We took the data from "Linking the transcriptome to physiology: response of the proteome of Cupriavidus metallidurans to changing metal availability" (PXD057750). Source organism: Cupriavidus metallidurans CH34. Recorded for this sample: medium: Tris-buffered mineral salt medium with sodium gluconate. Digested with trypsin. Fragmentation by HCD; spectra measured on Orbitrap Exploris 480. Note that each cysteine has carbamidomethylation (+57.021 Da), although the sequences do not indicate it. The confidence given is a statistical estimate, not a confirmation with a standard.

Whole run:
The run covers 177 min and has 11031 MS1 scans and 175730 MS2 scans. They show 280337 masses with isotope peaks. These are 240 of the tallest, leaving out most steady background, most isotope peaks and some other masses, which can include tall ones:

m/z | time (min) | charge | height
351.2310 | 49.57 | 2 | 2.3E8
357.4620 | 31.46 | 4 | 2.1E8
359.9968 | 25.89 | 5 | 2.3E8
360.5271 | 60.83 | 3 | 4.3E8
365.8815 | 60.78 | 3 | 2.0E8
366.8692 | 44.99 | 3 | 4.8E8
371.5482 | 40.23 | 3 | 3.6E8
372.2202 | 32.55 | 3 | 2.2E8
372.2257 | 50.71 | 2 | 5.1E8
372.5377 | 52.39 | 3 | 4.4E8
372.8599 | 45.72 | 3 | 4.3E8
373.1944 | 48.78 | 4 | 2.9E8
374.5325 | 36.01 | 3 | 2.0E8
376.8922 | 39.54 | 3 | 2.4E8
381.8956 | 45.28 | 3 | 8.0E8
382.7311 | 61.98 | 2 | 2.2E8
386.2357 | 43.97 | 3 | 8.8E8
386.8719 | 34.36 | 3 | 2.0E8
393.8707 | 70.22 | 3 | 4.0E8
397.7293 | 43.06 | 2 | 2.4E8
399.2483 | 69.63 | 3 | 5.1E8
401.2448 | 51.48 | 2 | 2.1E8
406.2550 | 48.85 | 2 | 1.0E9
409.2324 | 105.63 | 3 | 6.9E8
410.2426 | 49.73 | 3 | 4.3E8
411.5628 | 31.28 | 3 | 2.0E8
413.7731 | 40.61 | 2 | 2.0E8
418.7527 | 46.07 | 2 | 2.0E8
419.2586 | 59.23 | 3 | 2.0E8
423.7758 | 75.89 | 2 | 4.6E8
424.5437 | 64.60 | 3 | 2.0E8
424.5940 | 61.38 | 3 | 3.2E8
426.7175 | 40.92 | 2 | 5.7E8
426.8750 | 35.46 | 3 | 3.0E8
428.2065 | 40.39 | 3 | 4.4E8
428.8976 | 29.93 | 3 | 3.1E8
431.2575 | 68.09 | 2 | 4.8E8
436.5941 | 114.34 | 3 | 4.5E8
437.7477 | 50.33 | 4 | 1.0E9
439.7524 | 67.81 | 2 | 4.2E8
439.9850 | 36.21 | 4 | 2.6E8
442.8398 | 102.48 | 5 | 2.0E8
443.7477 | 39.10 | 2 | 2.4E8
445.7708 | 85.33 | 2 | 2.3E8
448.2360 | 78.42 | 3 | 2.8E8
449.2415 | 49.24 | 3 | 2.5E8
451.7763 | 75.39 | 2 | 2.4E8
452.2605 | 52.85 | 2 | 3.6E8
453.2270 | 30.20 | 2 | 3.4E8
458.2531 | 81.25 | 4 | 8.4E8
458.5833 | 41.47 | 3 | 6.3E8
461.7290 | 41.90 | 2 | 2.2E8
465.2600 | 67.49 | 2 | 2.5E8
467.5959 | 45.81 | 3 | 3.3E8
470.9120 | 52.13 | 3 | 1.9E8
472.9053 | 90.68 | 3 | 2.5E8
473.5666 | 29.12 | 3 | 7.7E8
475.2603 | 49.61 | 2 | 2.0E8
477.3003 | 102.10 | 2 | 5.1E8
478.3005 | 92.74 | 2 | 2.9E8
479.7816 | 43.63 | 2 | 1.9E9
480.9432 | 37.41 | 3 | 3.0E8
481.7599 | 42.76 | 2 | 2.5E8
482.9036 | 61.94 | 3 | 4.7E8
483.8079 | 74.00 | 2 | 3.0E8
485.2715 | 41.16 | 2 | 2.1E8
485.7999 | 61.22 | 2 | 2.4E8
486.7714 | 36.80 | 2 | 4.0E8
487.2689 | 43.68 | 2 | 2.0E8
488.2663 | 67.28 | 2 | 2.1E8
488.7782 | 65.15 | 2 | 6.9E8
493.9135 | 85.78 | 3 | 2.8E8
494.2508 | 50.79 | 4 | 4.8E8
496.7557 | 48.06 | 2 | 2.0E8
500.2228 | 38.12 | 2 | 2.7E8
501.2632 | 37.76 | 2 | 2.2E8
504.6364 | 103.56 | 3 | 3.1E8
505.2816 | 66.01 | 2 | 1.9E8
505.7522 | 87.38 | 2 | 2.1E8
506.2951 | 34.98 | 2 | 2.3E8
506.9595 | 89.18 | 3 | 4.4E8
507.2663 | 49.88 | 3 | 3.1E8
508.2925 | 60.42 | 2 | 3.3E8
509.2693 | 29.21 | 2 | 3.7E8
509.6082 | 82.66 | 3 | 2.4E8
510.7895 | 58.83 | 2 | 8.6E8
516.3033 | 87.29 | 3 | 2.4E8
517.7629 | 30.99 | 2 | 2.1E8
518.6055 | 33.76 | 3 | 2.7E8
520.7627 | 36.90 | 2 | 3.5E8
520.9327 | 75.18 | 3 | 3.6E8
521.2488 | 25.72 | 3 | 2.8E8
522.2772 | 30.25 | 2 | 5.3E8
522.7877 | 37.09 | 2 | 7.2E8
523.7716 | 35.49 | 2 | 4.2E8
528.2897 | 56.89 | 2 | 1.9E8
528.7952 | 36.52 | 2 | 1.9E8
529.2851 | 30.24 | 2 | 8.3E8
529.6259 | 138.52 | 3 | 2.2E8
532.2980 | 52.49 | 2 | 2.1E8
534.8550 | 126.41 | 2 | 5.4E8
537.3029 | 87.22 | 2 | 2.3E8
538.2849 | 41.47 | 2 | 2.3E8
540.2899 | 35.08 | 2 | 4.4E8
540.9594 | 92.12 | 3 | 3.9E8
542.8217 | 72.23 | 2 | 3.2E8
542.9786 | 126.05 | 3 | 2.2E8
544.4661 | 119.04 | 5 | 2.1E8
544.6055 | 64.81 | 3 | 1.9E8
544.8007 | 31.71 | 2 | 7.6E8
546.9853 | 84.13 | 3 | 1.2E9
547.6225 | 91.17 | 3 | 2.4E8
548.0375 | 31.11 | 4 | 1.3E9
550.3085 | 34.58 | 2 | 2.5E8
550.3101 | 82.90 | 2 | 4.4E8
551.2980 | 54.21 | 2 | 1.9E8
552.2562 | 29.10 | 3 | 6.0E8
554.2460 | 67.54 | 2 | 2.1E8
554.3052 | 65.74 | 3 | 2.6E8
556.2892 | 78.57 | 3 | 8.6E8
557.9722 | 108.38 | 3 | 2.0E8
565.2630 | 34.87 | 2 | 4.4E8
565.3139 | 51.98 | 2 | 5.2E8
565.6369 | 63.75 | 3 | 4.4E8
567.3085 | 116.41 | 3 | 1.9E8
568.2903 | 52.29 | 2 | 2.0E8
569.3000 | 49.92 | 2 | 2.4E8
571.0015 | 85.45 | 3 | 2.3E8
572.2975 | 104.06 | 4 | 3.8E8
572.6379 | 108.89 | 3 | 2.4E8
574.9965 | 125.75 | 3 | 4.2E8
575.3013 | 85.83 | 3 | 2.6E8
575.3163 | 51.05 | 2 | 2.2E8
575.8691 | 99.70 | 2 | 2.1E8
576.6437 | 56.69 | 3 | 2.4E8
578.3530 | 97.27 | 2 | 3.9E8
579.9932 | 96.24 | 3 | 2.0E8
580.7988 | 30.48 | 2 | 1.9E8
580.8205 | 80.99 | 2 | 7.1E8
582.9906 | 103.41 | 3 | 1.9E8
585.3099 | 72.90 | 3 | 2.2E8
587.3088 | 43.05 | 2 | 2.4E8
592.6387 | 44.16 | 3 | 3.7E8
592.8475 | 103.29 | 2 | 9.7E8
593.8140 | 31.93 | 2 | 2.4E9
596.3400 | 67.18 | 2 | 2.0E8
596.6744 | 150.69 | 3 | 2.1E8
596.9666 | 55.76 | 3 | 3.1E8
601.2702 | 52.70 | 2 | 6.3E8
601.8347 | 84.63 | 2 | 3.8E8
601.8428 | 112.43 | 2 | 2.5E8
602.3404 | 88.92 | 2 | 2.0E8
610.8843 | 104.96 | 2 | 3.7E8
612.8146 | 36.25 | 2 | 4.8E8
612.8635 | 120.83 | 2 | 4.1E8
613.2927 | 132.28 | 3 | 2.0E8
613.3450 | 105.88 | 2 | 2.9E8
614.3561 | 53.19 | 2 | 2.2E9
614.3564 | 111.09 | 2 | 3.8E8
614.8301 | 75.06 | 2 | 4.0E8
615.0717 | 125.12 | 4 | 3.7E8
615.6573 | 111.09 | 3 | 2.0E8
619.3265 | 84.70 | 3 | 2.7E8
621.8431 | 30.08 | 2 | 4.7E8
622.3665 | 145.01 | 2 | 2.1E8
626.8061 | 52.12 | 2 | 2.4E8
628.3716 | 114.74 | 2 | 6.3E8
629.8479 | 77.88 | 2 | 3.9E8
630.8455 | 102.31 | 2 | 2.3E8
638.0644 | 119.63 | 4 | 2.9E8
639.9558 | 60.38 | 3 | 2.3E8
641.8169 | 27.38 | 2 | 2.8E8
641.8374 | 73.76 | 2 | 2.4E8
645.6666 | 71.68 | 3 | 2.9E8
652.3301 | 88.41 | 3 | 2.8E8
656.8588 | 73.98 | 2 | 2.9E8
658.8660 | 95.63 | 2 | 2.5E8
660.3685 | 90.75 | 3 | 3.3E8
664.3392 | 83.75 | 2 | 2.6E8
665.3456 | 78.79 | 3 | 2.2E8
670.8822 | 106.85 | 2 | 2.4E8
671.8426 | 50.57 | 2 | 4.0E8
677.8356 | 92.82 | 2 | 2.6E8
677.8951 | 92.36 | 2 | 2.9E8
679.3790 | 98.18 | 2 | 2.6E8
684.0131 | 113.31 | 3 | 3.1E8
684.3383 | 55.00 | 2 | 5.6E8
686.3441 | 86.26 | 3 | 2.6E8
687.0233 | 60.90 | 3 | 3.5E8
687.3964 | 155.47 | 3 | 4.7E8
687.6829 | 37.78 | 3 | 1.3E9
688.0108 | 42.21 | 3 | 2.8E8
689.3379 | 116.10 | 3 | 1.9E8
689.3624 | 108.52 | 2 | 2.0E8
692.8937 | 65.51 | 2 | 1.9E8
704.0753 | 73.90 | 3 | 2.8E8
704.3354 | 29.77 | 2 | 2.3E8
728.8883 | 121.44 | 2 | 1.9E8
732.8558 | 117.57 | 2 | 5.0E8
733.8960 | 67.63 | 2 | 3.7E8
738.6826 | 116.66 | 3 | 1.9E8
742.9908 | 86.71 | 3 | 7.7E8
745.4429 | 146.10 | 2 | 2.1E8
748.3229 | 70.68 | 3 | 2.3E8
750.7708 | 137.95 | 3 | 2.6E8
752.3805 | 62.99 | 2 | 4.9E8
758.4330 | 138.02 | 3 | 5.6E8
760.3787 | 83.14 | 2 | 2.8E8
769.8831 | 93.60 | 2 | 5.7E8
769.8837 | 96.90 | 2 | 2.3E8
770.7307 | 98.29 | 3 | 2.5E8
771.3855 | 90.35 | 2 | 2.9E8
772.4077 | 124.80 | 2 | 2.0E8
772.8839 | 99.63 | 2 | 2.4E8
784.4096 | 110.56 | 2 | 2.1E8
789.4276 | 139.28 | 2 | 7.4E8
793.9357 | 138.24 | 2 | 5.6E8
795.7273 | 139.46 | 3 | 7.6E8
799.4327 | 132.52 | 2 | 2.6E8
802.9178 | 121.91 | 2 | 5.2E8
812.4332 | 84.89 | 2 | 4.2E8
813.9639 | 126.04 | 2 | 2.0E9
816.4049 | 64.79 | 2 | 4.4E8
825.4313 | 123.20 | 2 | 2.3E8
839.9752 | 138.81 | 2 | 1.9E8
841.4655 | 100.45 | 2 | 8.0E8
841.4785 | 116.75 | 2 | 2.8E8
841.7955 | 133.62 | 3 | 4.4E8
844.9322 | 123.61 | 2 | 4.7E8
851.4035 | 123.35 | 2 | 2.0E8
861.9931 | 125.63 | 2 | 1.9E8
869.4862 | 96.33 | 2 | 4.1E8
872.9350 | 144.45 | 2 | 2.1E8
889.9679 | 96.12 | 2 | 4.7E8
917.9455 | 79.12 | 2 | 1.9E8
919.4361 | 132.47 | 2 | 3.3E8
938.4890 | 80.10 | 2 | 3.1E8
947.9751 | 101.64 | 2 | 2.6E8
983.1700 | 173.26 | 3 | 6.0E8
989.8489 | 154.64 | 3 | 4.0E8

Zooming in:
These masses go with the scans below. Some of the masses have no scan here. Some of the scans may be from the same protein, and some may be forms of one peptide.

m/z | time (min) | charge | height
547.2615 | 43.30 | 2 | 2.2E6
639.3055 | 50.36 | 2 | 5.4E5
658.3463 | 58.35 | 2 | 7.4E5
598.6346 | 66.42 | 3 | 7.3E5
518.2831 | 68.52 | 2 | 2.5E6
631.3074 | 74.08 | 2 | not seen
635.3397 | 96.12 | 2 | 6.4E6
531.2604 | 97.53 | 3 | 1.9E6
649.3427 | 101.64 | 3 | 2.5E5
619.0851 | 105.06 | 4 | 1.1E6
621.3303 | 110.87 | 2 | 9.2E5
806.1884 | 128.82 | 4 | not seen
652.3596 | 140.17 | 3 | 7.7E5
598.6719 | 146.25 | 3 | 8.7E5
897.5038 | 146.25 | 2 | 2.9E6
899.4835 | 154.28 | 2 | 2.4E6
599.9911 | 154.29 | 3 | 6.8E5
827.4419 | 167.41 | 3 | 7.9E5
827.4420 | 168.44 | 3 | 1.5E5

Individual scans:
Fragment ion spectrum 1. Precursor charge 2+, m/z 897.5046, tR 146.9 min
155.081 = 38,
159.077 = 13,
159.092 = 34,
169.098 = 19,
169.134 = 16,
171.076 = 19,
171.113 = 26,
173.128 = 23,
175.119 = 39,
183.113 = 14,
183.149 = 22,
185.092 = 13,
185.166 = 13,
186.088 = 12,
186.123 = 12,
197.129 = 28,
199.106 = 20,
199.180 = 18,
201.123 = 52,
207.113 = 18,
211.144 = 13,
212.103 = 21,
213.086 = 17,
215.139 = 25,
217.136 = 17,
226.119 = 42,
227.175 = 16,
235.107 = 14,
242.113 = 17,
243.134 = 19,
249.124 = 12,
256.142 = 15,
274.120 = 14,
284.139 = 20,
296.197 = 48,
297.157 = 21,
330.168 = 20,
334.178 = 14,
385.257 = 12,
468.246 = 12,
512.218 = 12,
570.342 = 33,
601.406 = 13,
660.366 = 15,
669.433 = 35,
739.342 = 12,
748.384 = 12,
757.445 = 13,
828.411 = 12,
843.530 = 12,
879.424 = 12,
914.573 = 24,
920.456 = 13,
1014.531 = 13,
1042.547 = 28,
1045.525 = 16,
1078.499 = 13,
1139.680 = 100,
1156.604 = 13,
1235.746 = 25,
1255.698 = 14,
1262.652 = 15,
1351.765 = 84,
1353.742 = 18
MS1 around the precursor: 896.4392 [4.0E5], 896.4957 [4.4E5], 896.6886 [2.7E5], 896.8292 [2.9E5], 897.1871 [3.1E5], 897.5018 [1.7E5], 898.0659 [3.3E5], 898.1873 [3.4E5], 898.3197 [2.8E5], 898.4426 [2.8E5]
Assignments: 173.128 -> a2; 175.119 -> y1; 183.113 -> b2-H2O; 201.123 -> b2; 296.197 -> b3-H2O; 297.157 -> int(PQA); 330.168 -> int(SIE); 570.342 -> y10(2+); 601.406 -> y5; 843.530 -> y7; 914.573 -> y8; 1139.680 -> y10; 1351.765 -> y12
Leading candidate: ISIEPDPQALEIILSR
Match confidence: high, 90%
Source protein: AAA+ ATPase domain-containing protein (Rmet_2668, Q1LJY5)
Likely co-fragmented peptide: KLGVEGEDTLLVTVPGALEVPLALQK (3+), giving 669.433 -> y6; 828.411 -> b8; 1042.547 -> b10; 1235.746 -> y12

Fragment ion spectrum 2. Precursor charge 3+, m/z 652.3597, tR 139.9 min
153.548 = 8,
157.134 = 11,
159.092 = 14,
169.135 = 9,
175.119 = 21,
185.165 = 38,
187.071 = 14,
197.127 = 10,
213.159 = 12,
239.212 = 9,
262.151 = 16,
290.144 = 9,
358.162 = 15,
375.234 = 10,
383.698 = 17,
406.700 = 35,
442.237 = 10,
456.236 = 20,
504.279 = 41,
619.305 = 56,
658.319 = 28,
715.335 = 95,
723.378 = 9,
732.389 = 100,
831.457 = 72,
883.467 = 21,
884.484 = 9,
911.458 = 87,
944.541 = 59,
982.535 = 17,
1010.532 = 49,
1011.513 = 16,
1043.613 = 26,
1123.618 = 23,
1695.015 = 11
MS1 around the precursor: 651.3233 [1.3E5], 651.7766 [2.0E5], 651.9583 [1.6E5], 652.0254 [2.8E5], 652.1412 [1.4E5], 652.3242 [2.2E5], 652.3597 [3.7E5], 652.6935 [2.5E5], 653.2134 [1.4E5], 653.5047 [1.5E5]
Assignments: 169.135 -> int(PV-CO); 175.119 -> y1; 185.165 -> int(VL-CO); 197.127 -> int(PV); 213.159 -> int(VL); 262.151 -> y2; 358.162 -> int(IDE); 375.234 -> y3; 406.700 -> b8(2+); 456.236 -> b9(2+); 504.279 -> y4; 619.305 -> y5; 658.319 -> b6; 715.335 -> b7; 732.389 -> y6; 831.457 -> y7; 883.467 -> a9; 911.458 -> b9; 944.541 -> y8; 982.535 -> a10; 1010.532 -> b10; 1043.613 -> y9; 1123.618 -> b11
Leading candidate: RASEVDGPVVLVIDELSR at M+1
Match confidence: very high, 99%
Source protein: AAA+ ATPase domain-containing protein (Rmet_2668, Q1LJY5)

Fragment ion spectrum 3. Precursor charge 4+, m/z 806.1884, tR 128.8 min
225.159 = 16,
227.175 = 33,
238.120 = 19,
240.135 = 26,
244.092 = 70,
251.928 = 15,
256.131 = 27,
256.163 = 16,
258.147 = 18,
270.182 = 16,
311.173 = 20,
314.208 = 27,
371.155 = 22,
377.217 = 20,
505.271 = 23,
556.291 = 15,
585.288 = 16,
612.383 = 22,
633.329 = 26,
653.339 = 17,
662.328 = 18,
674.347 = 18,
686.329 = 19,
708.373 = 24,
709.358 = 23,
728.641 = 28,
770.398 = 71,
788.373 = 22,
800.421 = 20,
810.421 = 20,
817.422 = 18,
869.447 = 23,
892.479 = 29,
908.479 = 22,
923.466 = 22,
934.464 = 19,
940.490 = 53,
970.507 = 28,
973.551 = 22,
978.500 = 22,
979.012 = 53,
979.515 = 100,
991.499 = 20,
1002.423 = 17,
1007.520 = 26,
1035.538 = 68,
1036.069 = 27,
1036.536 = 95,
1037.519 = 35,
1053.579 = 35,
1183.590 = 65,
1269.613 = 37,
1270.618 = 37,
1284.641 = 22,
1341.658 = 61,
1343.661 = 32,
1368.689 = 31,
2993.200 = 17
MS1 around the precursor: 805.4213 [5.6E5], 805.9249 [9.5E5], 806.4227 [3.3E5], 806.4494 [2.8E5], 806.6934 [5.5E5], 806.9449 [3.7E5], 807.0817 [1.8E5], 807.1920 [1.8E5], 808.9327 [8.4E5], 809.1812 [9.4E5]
Assignments: -
Leading candidate: unknown

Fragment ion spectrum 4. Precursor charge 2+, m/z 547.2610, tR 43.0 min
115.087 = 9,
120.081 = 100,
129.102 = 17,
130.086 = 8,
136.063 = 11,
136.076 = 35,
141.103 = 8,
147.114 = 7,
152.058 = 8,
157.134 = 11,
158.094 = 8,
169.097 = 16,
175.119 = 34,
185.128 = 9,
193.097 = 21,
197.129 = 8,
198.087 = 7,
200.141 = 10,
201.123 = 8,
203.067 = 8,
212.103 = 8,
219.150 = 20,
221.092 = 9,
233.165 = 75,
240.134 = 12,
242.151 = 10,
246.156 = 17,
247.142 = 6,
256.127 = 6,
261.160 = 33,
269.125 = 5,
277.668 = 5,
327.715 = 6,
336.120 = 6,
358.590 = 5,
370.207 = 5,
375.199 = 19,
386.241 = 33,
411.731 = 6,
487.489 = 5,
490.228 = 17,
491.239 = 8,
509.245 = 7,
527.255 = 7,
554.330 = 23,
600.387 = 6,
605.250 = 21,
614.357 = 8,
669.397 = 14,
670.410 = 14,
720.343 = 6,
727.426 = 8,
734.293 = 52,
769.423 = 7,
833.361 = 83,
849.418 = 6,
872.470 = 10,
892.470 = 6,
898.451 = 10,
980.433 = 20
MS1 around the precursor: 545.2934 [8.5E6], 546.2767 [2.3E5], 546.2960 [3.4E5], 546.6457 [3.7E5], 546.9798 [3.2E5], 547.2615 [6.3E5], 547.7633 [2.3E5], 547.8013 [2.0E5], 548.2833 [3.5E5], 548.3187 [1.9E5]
Assignments: 120.081 -> imm. F; 158.094 -> y1-NH3; 175.119 -> y1; 219.150 -> int(FV-CO); 233.165 -> a2; 246.156 -> y2; 247.142 -> int(FV); 261.160 -> b2; 375.199 -> y3; 490.228 -> y4; 605.250 -> y5; 734.293 -> y6; 833.361 -> y7; 980.433 -> y8
Leading candidate: LFVEDDEAR
Match confidence: very high, 99%
Source protein: AAA+ ATPase domain-containing protein (Rmet_2668, Q1LJY5)

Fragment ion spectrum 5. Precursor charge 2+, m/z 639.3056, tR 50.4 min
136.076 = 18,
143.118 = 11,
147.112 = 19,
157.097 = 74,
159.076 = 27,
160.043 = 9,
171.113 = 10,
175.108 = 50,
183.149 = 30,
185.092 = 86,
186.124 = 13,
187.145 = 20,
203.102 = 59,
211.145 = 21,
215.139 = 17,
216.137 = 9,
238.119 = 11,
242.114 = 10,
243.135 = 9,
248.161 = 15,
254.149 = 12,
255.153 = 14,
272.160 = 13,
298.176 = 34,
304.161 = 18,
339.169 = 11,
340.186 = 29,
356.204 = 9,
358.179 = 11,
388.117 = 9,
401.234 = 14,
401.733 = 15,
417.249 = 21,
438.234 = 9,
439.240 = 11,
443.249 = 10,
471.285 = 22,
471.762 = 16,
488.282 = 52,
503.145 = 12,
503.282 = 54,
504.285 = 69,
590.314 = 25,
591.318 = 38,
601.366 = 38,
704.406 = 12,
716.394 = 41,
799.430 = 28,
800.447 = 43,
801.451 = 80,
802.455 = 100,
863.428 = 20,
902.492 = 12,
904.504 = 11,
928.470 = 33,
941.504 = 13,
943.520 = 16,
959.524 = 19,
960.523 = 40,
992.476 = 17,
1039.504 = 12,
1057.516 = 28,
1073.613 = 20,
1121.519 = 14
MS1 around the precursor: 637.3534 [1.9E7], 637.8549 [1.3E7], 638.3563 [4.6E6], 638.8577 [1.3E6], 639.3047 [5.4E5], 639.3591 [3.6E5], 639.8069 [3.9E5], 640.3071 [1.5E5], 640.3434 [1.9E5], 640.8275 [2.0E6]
Assignments: 157.097 -> b2; 304.161 -> y2; 417.249 -> y3; 488.282 -> y4; 601.366 -> y5; 716.394 -> y6; 799.430 -> y7-CH4SO; 863.428 -> y7; 928.470 -> y8-CH4SO; 992.476 -> y8; 1057.516 -> y9-CH4SO; 1121.519 -> y9
Leading candidate: GVEEM[Oxidation]DLALER
Match confidence: very high, 99%
Source protein: AAA+ ATPase domain-containing protein (Rmet_2668, Q1LJY5)

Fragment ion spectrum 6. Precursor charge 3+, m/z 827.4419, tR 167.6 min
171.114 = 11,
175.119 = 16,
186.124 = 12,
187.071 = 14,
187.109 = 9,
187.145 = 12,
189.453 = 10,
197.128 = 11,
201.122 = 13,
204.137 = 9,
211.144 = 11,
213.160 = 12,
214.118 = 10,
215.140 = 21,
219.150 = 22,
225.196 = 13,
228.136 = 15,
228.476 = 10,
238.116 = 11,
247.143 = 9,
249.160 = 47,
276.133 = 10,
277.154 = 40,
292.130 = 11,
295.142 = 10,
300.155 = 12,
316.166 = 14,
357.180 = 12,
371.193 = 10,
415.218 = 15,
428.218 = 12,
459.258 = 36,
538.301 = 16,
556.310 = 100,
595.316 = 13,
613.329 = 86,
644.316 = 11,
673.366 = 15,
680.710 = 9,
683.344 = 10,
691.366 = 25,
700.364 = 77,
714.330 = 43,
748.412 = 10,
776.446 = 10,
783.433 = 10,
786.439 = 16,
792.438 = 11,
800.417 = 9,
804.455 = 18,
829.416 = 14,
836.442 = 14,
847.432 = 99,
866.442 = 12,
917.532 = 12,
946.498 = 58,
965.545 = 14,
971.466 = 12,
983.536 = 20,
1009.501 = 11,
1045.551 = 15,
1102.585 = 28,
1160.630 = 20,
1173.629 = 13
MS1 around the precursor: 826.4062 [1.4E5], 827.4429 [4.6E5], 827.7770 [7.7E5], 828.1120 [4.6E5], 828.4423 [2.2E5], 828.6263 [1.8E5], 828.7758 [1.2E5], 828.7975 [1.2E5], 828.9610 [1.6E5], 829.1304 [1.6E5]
Assignments: 186.124 -> y2-H2O; 187.071 -> int(AD); 187.109 -> y2-NH3; 187.145 -> int(LT-CO); 197.128 -> int(LT-H2O); 204.137 -> y2; 215.140 -> int(LT); 219.150 -> int(VF-CO); 228.136 -> int(AGV); 247.143 -> int(VF); 249.160 -> a2; 276.133 -> int(GFA); 277.154 -> b2; 292.130 -> int(FSG); 300.155 -> int(LAD); 415.218 -> y9-H2O(2+); 459.258 -> y5; 538.301 -> y6-H2O; 556.310 -> y6; 595.316 -> y7-H2O; 613.329 -> y7; 673.366 -> b6-H2O; 683.344 -> y8-NH3; 691.366 -> b6; 700.364 -> y8; 786.439 -> b7-H2O; 804.455 -> b7; 829.416 -> y9-H2O; 847.432 -> y9; 917.532 -> b8; 946.498 -> y10; 1045.551 -> y11; 1102.585 -> y12; 1160.630 -> b11; 1173.629 -> y13
Leading candidate: YLLTEALLADGFAGVVFSGPPGTGK
Match confidence: very high, 99%
Source protein: AAA+ ATPase domain-containing protein (Rmet_2668, Q1LJY5)

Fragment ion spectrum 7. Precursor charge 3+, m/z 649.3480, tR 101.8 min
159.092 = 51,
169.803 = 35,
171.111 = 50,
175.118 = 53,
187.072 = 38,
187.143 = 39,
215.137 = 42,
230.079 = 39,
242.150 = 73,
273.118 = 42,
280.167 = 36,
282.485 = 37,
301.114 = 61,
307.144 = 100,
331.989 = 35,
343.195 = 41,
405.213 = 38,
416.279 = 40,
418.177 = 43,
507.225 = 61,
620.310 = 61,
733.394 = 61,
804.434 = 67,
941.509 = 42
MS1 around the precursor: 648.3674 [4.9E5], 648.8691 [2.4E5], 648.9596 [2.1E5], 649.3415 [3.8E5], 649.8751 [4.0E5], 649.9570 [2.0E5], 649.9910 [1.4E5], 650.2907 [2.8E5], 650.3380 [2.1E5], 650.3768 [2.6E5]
Assignments: 242.150 -> b2; 273.118 -> int(SGQ); 307.144 -> y2; 343.195 -> b3; 418.177 -> y3-H2O; 507.225 -> y4; 620.310 -> y5; 733.394 -> y6; 804.434 -> y7
Leading candidate: IQTIALTESGQALLAECK
Match confidence: high, 90%
Source protein: Transcriptional regulator, MarR-family (Rmet_3441, Q1LHR3)

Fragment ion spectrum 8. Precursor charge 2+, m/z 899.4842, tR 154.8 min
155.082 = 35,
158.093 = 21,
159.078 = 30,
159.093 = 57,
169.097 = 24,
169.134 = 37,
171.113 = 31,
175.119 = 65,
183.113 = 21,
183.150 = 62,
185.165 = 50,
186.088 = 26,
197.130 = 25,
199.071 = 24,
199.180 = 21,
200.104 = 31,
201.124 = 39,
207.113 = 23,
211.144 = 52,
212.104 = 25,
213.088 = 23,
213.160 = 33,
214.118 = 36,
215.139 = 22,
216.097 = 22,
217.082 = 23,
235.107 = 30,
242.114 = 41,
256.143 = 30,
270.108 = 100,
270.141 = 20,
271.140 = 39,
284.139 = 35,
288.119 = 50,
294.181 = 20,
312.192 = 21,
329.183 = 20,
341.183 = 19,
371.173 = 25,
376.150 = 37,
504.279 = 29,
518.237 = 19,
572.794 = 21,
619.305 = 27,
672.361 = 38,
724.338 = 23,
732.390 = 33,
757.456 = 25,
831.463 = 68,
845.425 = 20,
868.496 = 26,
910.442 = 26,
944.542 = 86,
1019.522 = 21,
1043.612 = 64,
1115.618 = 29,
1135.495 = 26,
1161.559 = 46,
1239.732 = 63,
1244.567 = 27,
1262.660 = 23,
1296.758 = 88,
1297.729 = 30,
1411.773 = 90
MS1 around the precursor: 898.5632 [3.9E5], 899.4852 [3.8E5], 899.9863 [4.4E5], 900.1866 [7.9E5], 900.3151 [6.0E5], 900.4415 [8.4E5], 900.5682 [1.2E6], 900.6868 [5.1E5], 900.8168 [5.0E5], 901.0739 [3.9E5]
Assignments: 158.093 -> y1-NH3; 159.078 -> b2; 175.119 -> y1; 270.108 -> b3-H2O; 288.119 -> b3; 504.279 -> y4; 619.305 -> y5; 732.390 -> y6; 831.463 -> y7; 944.542 -> y8; 1043.612 -> y9; 1239.732 -> y11; 1296.758 -> y12; 1411.773 -> y13
Leading candidate: ASEVDGPVVLVIDELSR
Match confidence: very high, 99%
Source protein: AAA+ ATPase domain-containing protein (Rmet_2668, Q1LJY5)

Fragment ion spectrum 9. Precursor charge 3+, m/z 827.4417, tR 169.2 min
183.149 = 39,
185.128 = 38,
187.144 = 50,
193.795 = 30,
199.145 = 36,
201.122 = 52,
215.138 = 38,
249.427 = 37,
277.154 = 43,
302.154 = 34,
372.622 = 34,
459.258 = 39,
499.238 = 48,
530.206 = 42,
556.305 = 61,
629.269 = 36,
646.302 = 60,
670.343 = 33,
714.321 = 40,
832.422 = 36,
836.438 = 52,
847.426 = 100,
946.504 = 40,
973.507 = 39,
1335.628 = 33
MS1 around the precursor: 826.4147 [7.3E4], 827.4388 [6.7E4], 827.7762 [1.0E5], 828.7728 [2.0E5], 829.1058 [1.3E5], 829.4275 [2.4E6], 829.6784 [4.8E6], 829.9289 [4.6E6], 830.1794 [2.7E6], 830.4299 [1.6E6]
Same precursor as scan 6, but 2 min later. Recurring here: scan 6's b2, y5, y6, y9 and y10.
Assignments: 277.154 -> b2; 459.258 -> y5; 556.305 -> y6; 847.426 -> y9; 946.504 -> y10
Leading candidate: YLLTEALLADGFAGVVFSGPPGTGK
Match confidence: low, 60%
Source protein: AAA+ ATPase domain-containing protein (Rmet_2668, Q1LJY5), if the peptide is right

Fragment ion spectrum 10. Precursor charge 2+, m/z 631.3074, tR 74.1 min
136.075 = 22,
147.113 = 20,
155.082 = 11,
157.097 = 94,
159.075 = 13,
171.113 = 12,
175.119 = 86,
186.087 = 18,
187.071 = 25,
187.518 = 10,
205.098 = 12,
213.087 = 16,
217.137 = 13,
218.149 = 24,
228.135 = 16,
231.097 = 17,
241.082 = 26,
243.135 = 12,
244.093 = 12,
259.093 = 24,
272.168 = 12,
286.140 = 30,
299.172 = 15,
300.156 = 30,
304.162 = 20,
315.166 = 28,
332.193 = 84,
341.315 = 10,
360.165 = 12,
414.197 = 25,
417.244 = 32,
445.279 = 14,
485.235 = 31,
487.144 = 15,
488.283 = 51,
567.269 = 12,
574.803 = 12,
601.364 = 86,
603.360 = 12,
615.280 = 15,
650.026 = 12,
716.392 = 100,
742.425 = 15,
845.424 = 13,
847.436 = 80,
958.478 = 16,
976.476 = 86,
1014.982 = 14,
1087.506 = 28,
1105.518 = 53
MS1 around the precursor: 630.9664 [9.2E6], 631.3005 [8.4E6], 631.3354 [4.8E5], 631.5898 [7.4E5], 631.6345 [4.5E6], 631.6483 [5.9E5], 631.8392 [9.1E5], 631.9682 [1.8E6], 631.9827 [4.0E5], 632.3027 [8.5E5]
Relative to scan 5, this peptide measures about 16.00 Da lighter. The peaks in common include scan 5's b2, y2, y3, y4, y5 and y6. Moved by the same mass: that scan's y7 to 847.436, y8 to 976.476, y9 to 1105.518.
Assignments: 157.097 -> b2; 175.119 -> y1; 231.097 -> int(EE-CO); 241.082 -> int(EE-H2O); 243.135 -> int(LE); 259.093 -> int(EE); 286.140 -> b3; 300.156 -> int(DLA); 304.162 -> y2; 417.244 -> y3; 488.283 -> y4; 601.364 -> y5; 716.392 -> y6; 847.436 -> y7; 958.478 -> y8-H2O; 976.476 -> y8; 1087.506 -> b10; 1105.518 -> y9
Leading candidate: GVEEMDLALER
Match confidence: very high, 99%
Source protein: AAA+ ATPase domain-containing protein (Rmet_2668, Q1LJY5)

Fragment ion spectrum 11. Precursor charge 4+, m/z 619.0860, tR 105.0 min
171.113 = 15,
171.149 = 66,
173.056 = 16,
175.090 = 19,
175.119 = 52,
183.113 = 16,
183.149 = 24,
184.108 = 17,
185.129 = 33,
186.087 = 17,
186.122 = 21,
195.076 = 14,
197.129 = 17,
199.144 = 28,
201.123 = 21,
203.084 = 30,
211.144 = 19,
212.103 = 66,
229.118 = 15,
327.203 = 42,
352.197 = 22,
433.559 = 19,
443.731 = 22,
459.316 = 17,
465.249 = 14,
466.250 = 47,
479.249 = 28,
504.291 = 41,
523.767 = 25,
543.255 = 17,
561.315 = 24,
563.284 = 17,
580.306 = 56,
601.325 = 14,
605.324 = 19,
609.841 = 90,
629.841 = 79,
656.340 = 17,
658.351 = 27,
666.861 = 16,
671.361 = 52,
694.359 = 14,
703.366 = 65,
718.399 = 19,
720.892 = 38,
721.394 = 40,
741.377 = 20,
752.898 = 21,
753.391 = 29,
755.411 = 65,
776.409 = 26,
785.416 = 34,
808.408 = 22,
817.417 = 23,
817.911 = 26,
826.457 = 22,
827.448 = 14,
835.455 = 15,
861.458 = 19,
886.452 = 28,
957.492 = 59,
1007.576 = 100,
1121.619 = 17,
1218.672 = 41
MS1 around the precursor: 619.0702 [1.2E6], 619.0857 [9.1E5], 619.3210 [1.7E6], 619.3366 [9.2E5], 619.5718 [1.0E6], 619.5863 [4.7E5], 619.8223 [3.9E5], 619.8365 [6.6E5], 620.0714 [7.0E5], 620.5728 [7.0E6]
Assignments: -
Leading candidate: no peptide assigned

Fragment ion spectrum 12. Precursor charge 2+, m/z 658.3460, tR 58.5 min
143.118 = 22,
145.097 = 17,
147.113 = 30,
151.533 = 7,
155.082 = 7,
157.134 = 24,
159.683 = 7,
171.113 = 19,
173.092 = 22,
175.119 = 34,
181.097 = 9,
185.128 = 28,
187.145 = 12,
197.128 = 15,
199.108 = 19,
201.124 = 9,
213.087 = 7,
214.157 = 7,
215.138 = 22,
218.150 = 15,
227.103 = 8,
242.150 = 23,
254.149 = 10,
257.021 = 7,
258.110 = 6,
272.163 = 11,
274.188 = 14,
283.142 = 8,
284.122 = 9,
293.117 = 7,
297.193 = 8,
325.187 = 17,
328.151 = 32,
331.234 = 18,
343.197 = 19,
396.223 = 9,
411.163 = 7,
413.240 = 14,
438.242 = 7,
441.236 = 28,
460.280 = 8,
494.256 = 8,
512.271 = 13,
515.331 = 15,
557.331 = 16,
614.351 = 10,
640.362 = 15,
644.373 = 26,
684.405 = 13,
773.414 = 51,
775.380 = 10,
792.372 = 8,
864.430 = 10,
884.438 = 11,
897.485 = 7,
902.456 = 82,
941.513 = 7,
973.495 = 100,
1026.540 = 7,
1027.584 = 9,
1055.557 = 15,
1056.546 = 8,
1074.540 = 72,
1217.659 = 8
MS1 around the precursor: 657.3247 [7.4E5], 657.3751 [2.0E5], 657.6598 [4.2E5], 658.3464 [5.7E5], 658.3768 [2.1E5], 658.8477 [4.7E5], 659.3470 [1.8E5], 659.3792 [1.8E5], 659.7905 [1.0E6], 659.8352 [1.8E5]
Assignments: 143.118 -> int(GL-CO); 145.097 -> int(TA-CO); 155.082 -> int(TA-H2O); 171.113 -> int(GL); 173.092 -> int(TA); 175.119 -> y1; 187.145 -> int(LT-CO); 197.128 -> int(LT-H2O); 214.157 -> a3; 215.138 -> int(LT); 242.150 -> b3; 258.110 -> int(EQ); 274.188 -> y2; 325.187 -> b4-H2O; 343.197 -> b4; 396.223 -> b5-H2O; 515.331 -> y4; 644.373 -> y5; 773.414 -> y6; 884.438 -> y7-H2O; 902.456 -> y7; 973.495 -> y8; 1074.540 -> y9
Leading candidate: AGLTAEEEQIVR
Match confidence: very high, 99%
Source protein: Transcriptional regulator, MarR-family (Rmet_3441, Q1LHR3)

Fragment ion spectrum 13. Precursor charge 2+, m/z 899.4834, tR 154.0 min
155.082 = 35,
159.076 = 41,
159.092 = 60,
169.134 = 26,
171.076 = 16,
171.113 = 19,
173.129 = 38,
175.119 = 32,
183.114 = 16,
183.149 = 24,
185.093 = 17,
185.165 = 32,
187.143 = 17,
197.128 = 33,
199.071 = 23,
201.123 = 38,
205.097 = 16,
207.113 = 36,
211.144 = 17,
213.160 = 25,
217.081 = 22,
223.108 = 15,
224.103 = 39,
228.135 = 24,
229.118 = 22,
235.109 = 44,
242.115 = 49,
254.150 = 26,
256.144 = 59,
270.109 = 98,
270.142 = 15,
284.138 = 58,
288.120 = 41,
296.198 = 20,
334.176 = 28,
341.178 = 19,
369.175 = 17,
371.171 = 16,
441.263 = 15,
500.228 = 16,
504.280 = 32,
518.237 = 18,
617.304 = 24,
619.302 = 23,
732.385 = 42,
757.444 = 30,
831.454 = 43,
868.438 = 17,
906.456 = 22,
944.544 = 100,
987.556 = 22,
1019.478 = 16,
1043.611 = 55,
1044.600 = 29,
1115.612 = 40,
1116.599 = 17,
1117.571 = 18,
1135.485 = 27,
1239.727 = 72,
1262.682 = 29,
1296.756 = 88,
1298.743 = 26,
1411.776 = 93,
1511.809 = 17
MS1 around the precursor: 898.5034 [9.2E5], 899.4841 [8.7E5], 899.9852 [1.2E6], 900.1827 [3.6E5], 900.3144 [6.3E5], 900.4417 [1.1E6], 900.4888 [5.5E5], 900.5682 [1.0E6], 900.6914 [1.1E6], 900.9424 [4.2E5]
Same precursor as scan 8. Shared peaks include scan 8's y5, y6, y7, y8, y9, y11, y12 and y13.
Assignments: 159.076 -> b2; 175.119 -> y1; 254.150 -> int(GPV); 270.109 -> b3-H2O; 288.120 -> b3; 296.198 -> int(PVV); 369.175 -> b4-H2O; 504.280 -> y4; 619.302 -> y5; 732.385 -> y6; 831.454 -> y7; 944.544 -> y8; 1043.611 -> y9; 1239.727 -> y11; 1296.756 -> y12; 1411.776 -> y13
Leading candidate: ASEVDGPVVLVIDELSR
Match confidence: very high, 99%
Source protein: AAA+ ATPase domain-containing protein (Rmet_2668, Q1LJY5)

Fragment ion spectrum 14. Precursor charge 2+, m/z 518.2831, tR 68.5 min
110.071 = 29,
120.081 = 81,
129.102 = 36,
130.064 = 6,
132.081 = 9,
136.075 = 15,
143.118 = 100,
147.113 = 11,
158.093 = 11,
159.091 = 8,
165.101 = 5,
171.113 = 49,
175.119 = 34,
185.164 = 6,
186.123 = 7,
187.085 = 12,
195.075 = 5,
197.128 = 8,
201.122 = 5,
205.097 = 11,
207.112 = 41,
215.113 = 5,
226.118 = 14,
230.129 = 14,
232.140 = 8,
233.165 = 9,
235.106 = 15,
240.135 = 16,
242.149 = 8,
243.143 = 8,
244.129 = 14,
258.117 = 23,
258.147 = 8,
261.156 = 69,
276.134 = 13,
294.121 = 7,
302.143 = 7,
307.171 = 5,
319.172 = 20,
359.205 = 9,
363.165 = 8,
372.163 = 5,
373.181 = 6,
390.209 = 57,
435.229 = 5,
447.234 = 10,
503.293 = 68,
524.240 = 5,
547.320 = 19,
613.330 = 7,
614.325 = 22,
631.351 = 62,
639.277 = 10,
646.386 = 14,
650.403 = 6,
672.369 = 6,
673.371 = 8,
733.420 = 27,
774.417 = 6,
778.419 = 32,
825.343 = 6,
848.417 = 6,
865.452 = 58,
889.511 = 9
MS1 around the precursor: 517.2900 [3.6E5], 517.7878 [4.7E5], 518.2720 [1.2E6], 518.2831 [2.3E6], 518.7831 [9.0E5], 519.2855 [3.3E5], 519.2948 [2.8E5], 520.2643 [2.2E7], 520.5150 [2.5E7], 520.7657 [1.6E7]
Assignments: 120.081 -> imm. F; 143.118 -> a2; 158.093 -> y1-NH3; 171.113 -> b2; 175.119 -> y1; 201.122 -> int(LS); 207.112 -> int(SF-CO); 215.113 -> y2-NH3; 232.140 -> y2; 235.106 -> int(SF); 240.135 -> b3-H2O; 242.149 -> int(QL); 243.143 -> y5-H2O(2+); 258.147 -> b3; 276.134 -> int(FQ); 302.143 -> y3-NH3; 307.171 -> y6-H2O(2+); 319.172 -> y3; 363.165 -> int(SFQ); 373.181 -> y4-NH3; 390.209 -> y4; 503.293 -> y5; 614.325 -> y6-NH3; 631.351 -> y6; 778.419 -> y7; 848.417 -> y8-NH3; 865.452 -> y8
Leading candidate: GLSFQLASGR
Match confidence: very high, 99%
Source protein: AAA+ ATPase domain-containing protein (Rmet_2668, Q1LJY5)

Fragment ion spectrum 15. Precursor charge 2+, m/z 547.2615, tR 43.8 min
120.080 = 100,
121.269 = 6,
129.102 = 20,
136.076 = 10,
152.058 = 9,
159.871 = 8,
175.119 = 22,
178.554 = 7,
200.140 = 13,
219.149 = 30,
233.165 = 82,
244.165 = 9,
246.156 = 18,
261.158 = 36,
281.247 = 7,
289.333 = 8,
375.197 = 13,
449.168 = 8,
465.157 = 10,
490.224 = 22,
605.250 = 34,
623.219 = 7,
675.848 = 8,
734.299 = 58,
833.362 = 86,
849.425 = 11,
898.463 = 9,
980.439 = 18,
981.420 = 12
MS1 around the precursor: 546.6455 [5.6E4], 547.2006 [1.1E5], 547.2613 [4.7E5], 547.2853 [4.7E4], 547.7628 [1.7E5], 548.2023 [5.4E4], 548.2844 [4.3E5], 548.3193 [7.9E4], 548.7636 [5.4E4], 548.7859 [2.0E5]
The same precursor as scan 4. Recurring here: scan 4's y1, y2, y3, y4, y5, y6, y7 and y8.
Assignments: 120.080 -> imm. F; 175.119 -> y1; 233.165 -> a2; 246.156 -> y2; 261.158 -> b2; 375.197 -> y3; 490.224 -> y4; 605.250 -> y5; 734.299 -> y6; 833.362 -> y7; 980.439 -> y8
Leading candidate: LFVEDDEAR
Match confidence: very high, 99%
Source protein: AAA+ ATPase domain-containing protein (Rmet_2668, Q1LJY5)

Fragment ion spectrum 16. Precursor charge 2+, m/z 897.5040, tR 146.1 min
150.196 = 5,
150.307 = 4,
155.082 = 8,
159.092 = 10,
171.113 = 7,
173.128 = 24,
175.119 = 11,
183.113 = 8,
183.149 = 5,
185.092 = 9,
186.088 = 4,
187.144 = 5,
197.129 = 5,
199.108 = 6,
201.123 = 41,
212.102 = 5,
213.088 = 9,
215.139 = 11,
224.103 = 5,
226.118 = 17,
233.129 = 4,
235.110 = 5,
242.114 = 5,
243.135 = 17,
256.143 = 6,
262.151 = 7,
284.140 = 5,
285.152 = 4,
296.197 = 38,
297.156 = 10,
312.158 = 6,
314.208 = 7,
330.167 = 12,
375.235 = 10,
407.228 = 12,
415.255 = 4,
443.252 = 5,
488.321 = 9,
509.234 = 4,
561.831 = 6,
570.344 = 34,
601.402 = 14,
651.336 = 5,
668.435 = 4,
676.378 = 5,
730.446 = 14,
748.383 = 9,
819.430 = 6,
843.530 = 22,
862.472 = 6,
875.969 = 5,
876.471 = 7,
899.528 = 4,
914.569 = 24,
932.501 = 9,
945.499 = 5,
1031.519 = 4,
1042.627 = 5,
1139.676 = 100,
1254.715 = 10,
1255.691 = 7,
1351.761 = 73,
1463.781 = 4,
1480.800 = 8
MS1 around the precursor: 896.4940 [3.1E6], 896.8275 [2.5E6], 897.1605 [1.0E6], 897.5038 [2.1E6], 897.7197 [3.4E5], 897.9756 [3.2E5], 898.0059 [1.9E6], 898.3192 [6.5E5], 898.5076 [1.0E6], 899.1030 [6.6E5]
Same precursor as scan 1. Shared peaks include scan 1's b2, y1, y5, y7, y8, y10, y10(2+) and y12.
Assignments: 173.128 -> a2; 175.119 -> y1; 183.113 -> b2-H2O; 185.092 -> int(PD-CO); 201.123 -> b2; 213.088 -> int(PD); 215.139 -> int(IE-CO); 226.118 -> int(PQ); 243.135 -> int(IE); 262.151 -> y2; 296.197 -> b3-H2O; 297.156 -> int(PQA); 312.158 -> int(SIE-H2O); 314.208 -> b3; 330.167 -> int(SIE); 375.235 -> y3; 415.255 -> a4; 443.252 -> b4; 488.321 -> y4; 509.234 -> int(PDPQA); 561.831 -> y10-NH3(2+); 570.344 -> y10(2+); 601.402 -> y5; 676.378 -> y12(2+); 730.446 -> y6; 843.530 -> y7; 914.569 -> y8; 1042.627 -> y9; 1139.676 -> y10; 1254.715 -> y11; 1351.761 -> y12; 1463.781 -> y13-NH3; 1480.800 -> y13
Leading candidate: ISIEPDPQALEIILSR
Match confidence: very high, 99%
Source protein: AAA+ ATPase domain-containing protein (Rmet_2668, Q1LJY5)

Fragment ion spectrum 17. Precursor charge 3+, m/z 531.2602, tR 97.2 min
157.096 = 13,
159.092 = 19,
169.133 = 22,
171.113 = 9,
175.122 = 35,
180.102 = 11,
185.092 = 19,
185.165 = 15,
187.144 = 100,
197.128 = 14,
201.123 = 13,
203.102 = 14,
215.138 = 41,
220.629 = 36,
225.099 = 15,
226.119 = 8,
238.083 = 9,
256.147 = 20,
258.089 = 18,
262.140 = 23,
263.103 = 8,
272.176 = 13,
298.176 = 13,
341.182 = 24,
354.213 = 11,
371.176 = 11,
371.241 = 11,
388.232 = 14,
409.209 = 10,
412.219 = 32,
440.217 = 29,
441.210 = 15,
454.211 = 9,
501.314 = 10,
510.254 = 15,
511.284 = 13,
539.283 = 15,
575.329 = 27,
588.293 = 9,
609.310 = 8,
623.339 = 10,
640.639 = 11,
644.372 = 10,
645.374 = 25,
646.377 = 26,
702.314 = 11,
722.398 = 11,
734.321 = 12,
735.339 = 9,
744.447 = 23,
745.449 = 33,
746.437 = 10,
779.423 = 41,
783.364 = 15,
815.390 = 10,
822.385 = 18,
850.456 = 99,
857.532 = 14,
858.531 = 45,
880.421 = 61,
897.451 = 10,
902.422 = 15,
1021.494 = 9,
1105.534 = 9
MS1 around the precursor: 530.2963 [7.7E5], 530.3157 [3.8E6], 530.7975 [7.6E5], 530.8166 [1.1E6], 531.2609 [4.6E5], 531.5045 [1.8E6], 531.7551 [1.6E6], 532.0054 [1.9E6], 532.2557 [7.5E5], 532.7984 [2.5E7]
Assignments: 159.092 -> imm. W; 175.122 -> y1; 226.119 -> y3(2+); 272.176 -> a2; 588.293 -> y4; 822.385 -> y6
Leading candidate: LWDNQLSFHFER
Match confidence: high, 90%
Source protein: AAA+ ATPase domain-containing protein (Rmet_2668, Q1LJY5)

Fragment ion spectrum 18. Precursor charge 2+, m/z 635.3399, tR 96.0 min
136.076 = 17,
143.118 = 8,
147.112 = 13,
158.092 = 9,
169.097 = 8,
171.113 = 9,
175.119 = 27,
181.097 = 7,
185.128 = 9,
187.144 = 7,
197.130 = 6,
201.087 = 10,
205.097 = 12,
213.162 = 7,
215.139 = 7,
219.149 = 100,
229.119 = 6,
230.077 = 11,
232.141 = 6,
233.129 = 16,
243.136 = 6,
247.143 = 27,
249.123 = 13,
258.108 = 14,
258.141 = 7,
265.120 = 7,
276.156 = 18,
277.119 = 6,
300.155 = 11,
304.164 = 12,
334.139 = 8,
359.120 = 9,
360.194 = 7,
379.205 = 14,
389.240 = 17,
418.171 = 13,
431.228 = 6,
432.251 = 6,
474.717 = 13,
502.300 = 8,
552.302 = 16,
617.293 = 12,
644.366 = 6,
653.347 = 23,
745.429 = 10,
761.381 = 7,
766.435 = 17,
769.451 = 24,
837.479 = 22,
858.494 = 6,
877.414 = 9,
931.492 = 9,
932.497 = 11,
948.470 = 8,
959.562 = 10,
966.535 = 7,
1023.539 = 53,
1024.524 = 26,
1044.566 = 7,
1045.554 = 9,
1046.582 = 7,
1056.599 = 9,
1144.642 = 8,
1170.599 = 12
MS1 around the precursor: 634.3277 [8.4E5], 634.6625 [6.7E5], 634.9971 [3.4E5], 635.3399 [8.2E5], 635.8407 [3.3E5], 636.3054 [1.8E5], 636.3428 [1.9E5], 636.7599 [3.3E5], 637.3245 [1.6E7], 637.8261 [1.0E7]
Assignments: 136.076 -> imm. Y; 147.112 -> y1; 185.128 -> int(AL); 187.144 -> int(LT-CO); 197.130 -> int(LT-H2O); 201.087 -> int(EA); 205.097 -> int(FG); 215.139 -> int(LT); 219.149 -> a2; 247.143 -> b2; 258.108 -> int(GEA); 258.141 -> y2-H2O; 265.120 -> int(TY); 276.156 -> y2; 304.164 -> b3; 334.139 -> int(FGE); 389.240 -> y3; 552.302 -> y4; 653.347 -> y5; 766.435 -> y6; 837.479 -> y7; 1023.539 -> y9; 1170.599 -> y10
Leading candidate: VFGEALTYLEK
Match confidence: very high, 99%
Source protein: AAA+ ATPase domain-containing protein (Rmet_2668, Q1LJY5)

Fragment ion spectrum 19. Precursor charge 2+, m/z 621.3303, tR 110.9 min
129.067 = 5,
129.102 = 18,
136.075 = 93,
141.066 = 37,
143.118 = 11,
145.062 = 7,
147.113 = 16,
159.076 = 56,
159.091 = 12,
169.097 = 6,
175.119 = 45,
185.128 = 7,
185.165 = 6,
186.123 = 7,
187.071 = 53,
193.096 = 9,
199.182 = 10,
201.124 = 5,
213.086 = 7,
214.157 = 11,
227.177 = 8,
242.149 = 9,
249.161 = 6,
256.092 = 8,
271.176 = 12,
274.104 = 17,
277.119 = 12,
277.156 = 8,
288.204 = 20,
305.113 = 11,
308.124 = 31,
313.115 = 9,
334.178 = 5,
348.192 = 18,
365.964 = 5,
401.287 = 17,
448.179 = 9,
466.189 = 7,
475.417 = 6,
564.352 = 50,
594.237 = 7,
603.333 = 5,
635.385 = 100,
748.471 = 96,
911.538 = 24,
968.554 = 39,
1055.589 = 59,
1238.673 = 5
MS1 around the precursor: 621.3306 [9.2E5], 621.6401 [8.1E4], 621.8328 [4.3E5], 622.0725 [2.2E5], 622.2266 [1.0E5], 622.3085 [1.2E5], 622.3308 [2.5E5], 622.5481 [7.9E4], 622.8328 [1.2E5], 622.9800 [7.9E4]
Assignments: 136.075 -> imm. Y; 145.062 -> int(SG); 159.076 -> a2; 175.119 -> y1; 185.128 -> int(LA); 187.071 -> b2; 199.182 -> int(LL-CO); 227.177 -> int(LL); 249.161 -> int(YL-CO); 256.092 -> b3-H2O; 271.176 -> y2-NH3; 274.104 -> b3; 277.156 -> int(YL); 288.204 -> y2; 308.124 -> int(SGY); 313.115 -> b4-H2O; 334.178 -> int(GYL); 348.192 -> int(YLA); 401.287 -> y3; 564.352 -> y4; 635.385 -> y5; 748.471 -> y6; 911.538 -> y7; 968.554 -> y8; 1055.589 -> y9
Leading candidate: GESGYLAYLLR
Match confidence: very high, 99%
Source protein: Transcriptional regulator, MarR-family (Rmet_3441, Q1LHR3)

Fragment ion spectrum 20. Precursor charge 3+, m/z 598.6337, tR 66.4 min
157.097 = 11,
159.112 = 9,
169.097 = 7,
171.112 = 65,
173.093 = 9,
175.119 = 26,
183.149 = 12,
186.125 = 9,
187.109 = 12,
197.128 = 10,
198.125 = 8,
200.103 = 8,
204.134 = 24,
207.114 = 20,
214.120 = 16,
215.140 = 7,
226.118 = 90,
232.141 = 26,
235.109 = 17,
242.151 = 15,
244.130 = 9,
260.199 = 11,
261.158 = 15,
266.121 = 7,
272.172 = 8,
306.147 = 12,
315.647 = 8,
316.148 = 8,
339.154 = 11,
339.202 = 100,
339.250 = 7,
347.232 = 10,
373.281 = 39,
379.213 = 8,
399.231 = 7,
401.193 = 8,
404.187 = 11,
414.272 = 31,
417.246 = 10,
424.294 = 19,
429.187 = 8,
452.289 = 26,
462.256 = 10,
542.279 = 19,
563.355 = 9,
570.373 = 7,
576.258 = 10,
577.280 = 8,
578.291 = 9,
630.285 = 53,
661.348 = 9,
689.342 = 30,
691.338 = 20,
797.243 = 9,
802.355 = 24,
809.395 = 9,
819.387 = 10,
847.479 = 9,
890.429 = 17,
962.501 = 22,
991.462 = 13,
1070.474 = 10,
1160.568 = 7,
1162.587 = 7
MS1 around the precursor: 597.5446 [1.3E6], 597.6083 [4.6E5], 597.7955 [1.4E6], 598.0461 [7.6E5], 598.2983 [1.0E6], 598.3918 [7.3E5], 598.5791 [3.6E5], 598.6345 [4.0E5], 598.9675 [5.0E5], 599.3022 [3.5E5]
Assignments: 171.112 -> b2; 260.199 -> y2; 347.232 -> y3; 379.213 -> b4; 401.193 -> y7-H2O(2+); 462.256 -> y4; 542.279 -> b5; 577.280 -> y5; 661.348 -> a6; 689.342 -> b6; 691.338 -> y6; 802.355 -> y7-NH3; 819.387 -> y7; 890.429 -> y8; 991.462 -> y9
Leading candidate: IGHAYFLTAQNDDSLK at M+1
Match confidence: very high, 99%
Source protein: AAA+ ATPase domain-containing protein (Rmet_2668, Q1LJY5)

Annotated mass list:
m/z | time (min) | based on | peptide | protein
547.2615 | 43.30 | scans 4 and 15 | LFVEDDEAR | AAA+ ATPase domain-containing protein (Q1LJY5)
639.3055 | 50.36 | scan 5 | GVEEM[Oxidation]DLALER | AAA+ ATPase domain-containing protein (Q1LJY5)
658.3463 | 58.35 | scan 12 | AGLTAEEEQIVR | Transcriptional regulator, MarR-family (Q1LHR3)
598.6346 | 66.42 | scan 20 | IGHAYFLTAQNDDSLK at M+1 | AAA+ ATPase domain-containing protein (Q1LJY5)
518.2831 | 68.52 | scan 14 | GLSFQLASGR | AAA+ ATPase domain-containing protein (Q1LJY5)
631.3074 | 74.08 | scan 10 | GVEEMDLALER | AAA+ ATPase domain-containing protein (Q1LJY5)
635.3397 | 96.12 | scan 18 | VFGEALTYLEK | AAA+ ATPase domain-containing protein (Q1LJY5)
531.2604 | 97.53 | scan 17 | LWDNQLSFHFER | AAA+ ATPase domain-containing protein (Q1LJY5)
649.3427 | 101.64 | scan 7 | IQTIALTESGQALLAECK | Transcriptional regulator, MarR-family (Q1LHR3)
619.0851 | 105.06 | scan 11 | not assigned | -
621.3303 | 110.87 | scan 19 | GESGYLAYLLR | Transcriptional regulator, MarR-family (Q1LHR3)
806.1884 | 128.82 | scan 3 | not assigned | -
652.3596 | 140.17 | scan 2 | RASEVDGPVVLVIDELSR at M+1 | AAA+ ATPase domain-containing protein (Q1LJY5)
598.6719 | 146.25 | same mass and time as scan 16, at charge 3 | ISIEPDPQALEIILSR | AAA+ ATPase domain-containing protein (Q1LJY5)
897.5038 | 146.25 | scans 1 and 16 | ISIEPDPQALEIILSR | AAA+ ATPase domain-containing protein (Q1LJY5)
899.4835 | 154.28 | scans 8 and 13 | ASEVDGPVVLVIDELSR | AAA+ ATPase domain-containing protein (Q1LJY5)
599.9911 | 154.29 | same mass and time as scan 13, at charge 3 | ASEVDGPVVLVIDELSR | AAA+ ATPase domain-containing protein (Q1LJY5)
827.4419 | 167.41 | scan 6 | YLLTEALLADGFAGVVFSGPPGTGK | AAA+ ATPase domain-containing protein (Q1LJY5)
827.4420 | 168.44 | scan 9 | YLLTEALLADGFAGVVFSGPPGTGK (uncertain) | AAA+ ATPase domain-containing protein (Q1LJY5), if the peptide is right

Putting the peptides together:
- Scans 1, 2, 4, 5, 6, 8, 10, 13, 14, 15, 16, 17, 18 and 20: 10 peptides of AAA+ ATPase domain-containing protein (Rmet_2668, Q1LJY5). These scans cover residues 47-71, 81-89, 129-146, 152-162, 166-175, 195-205, 210-225, 253-268 and 270-281 of its 303 residues. Scan 9 may belong here too.
- Scans 7, 12 and 19: 3 peptides of Transcriptional regulator, MarR-family (Rmet_3441, Q1LHR3). These scans cover residues 33-43, 119-136 and 148-159 of its 174 residues.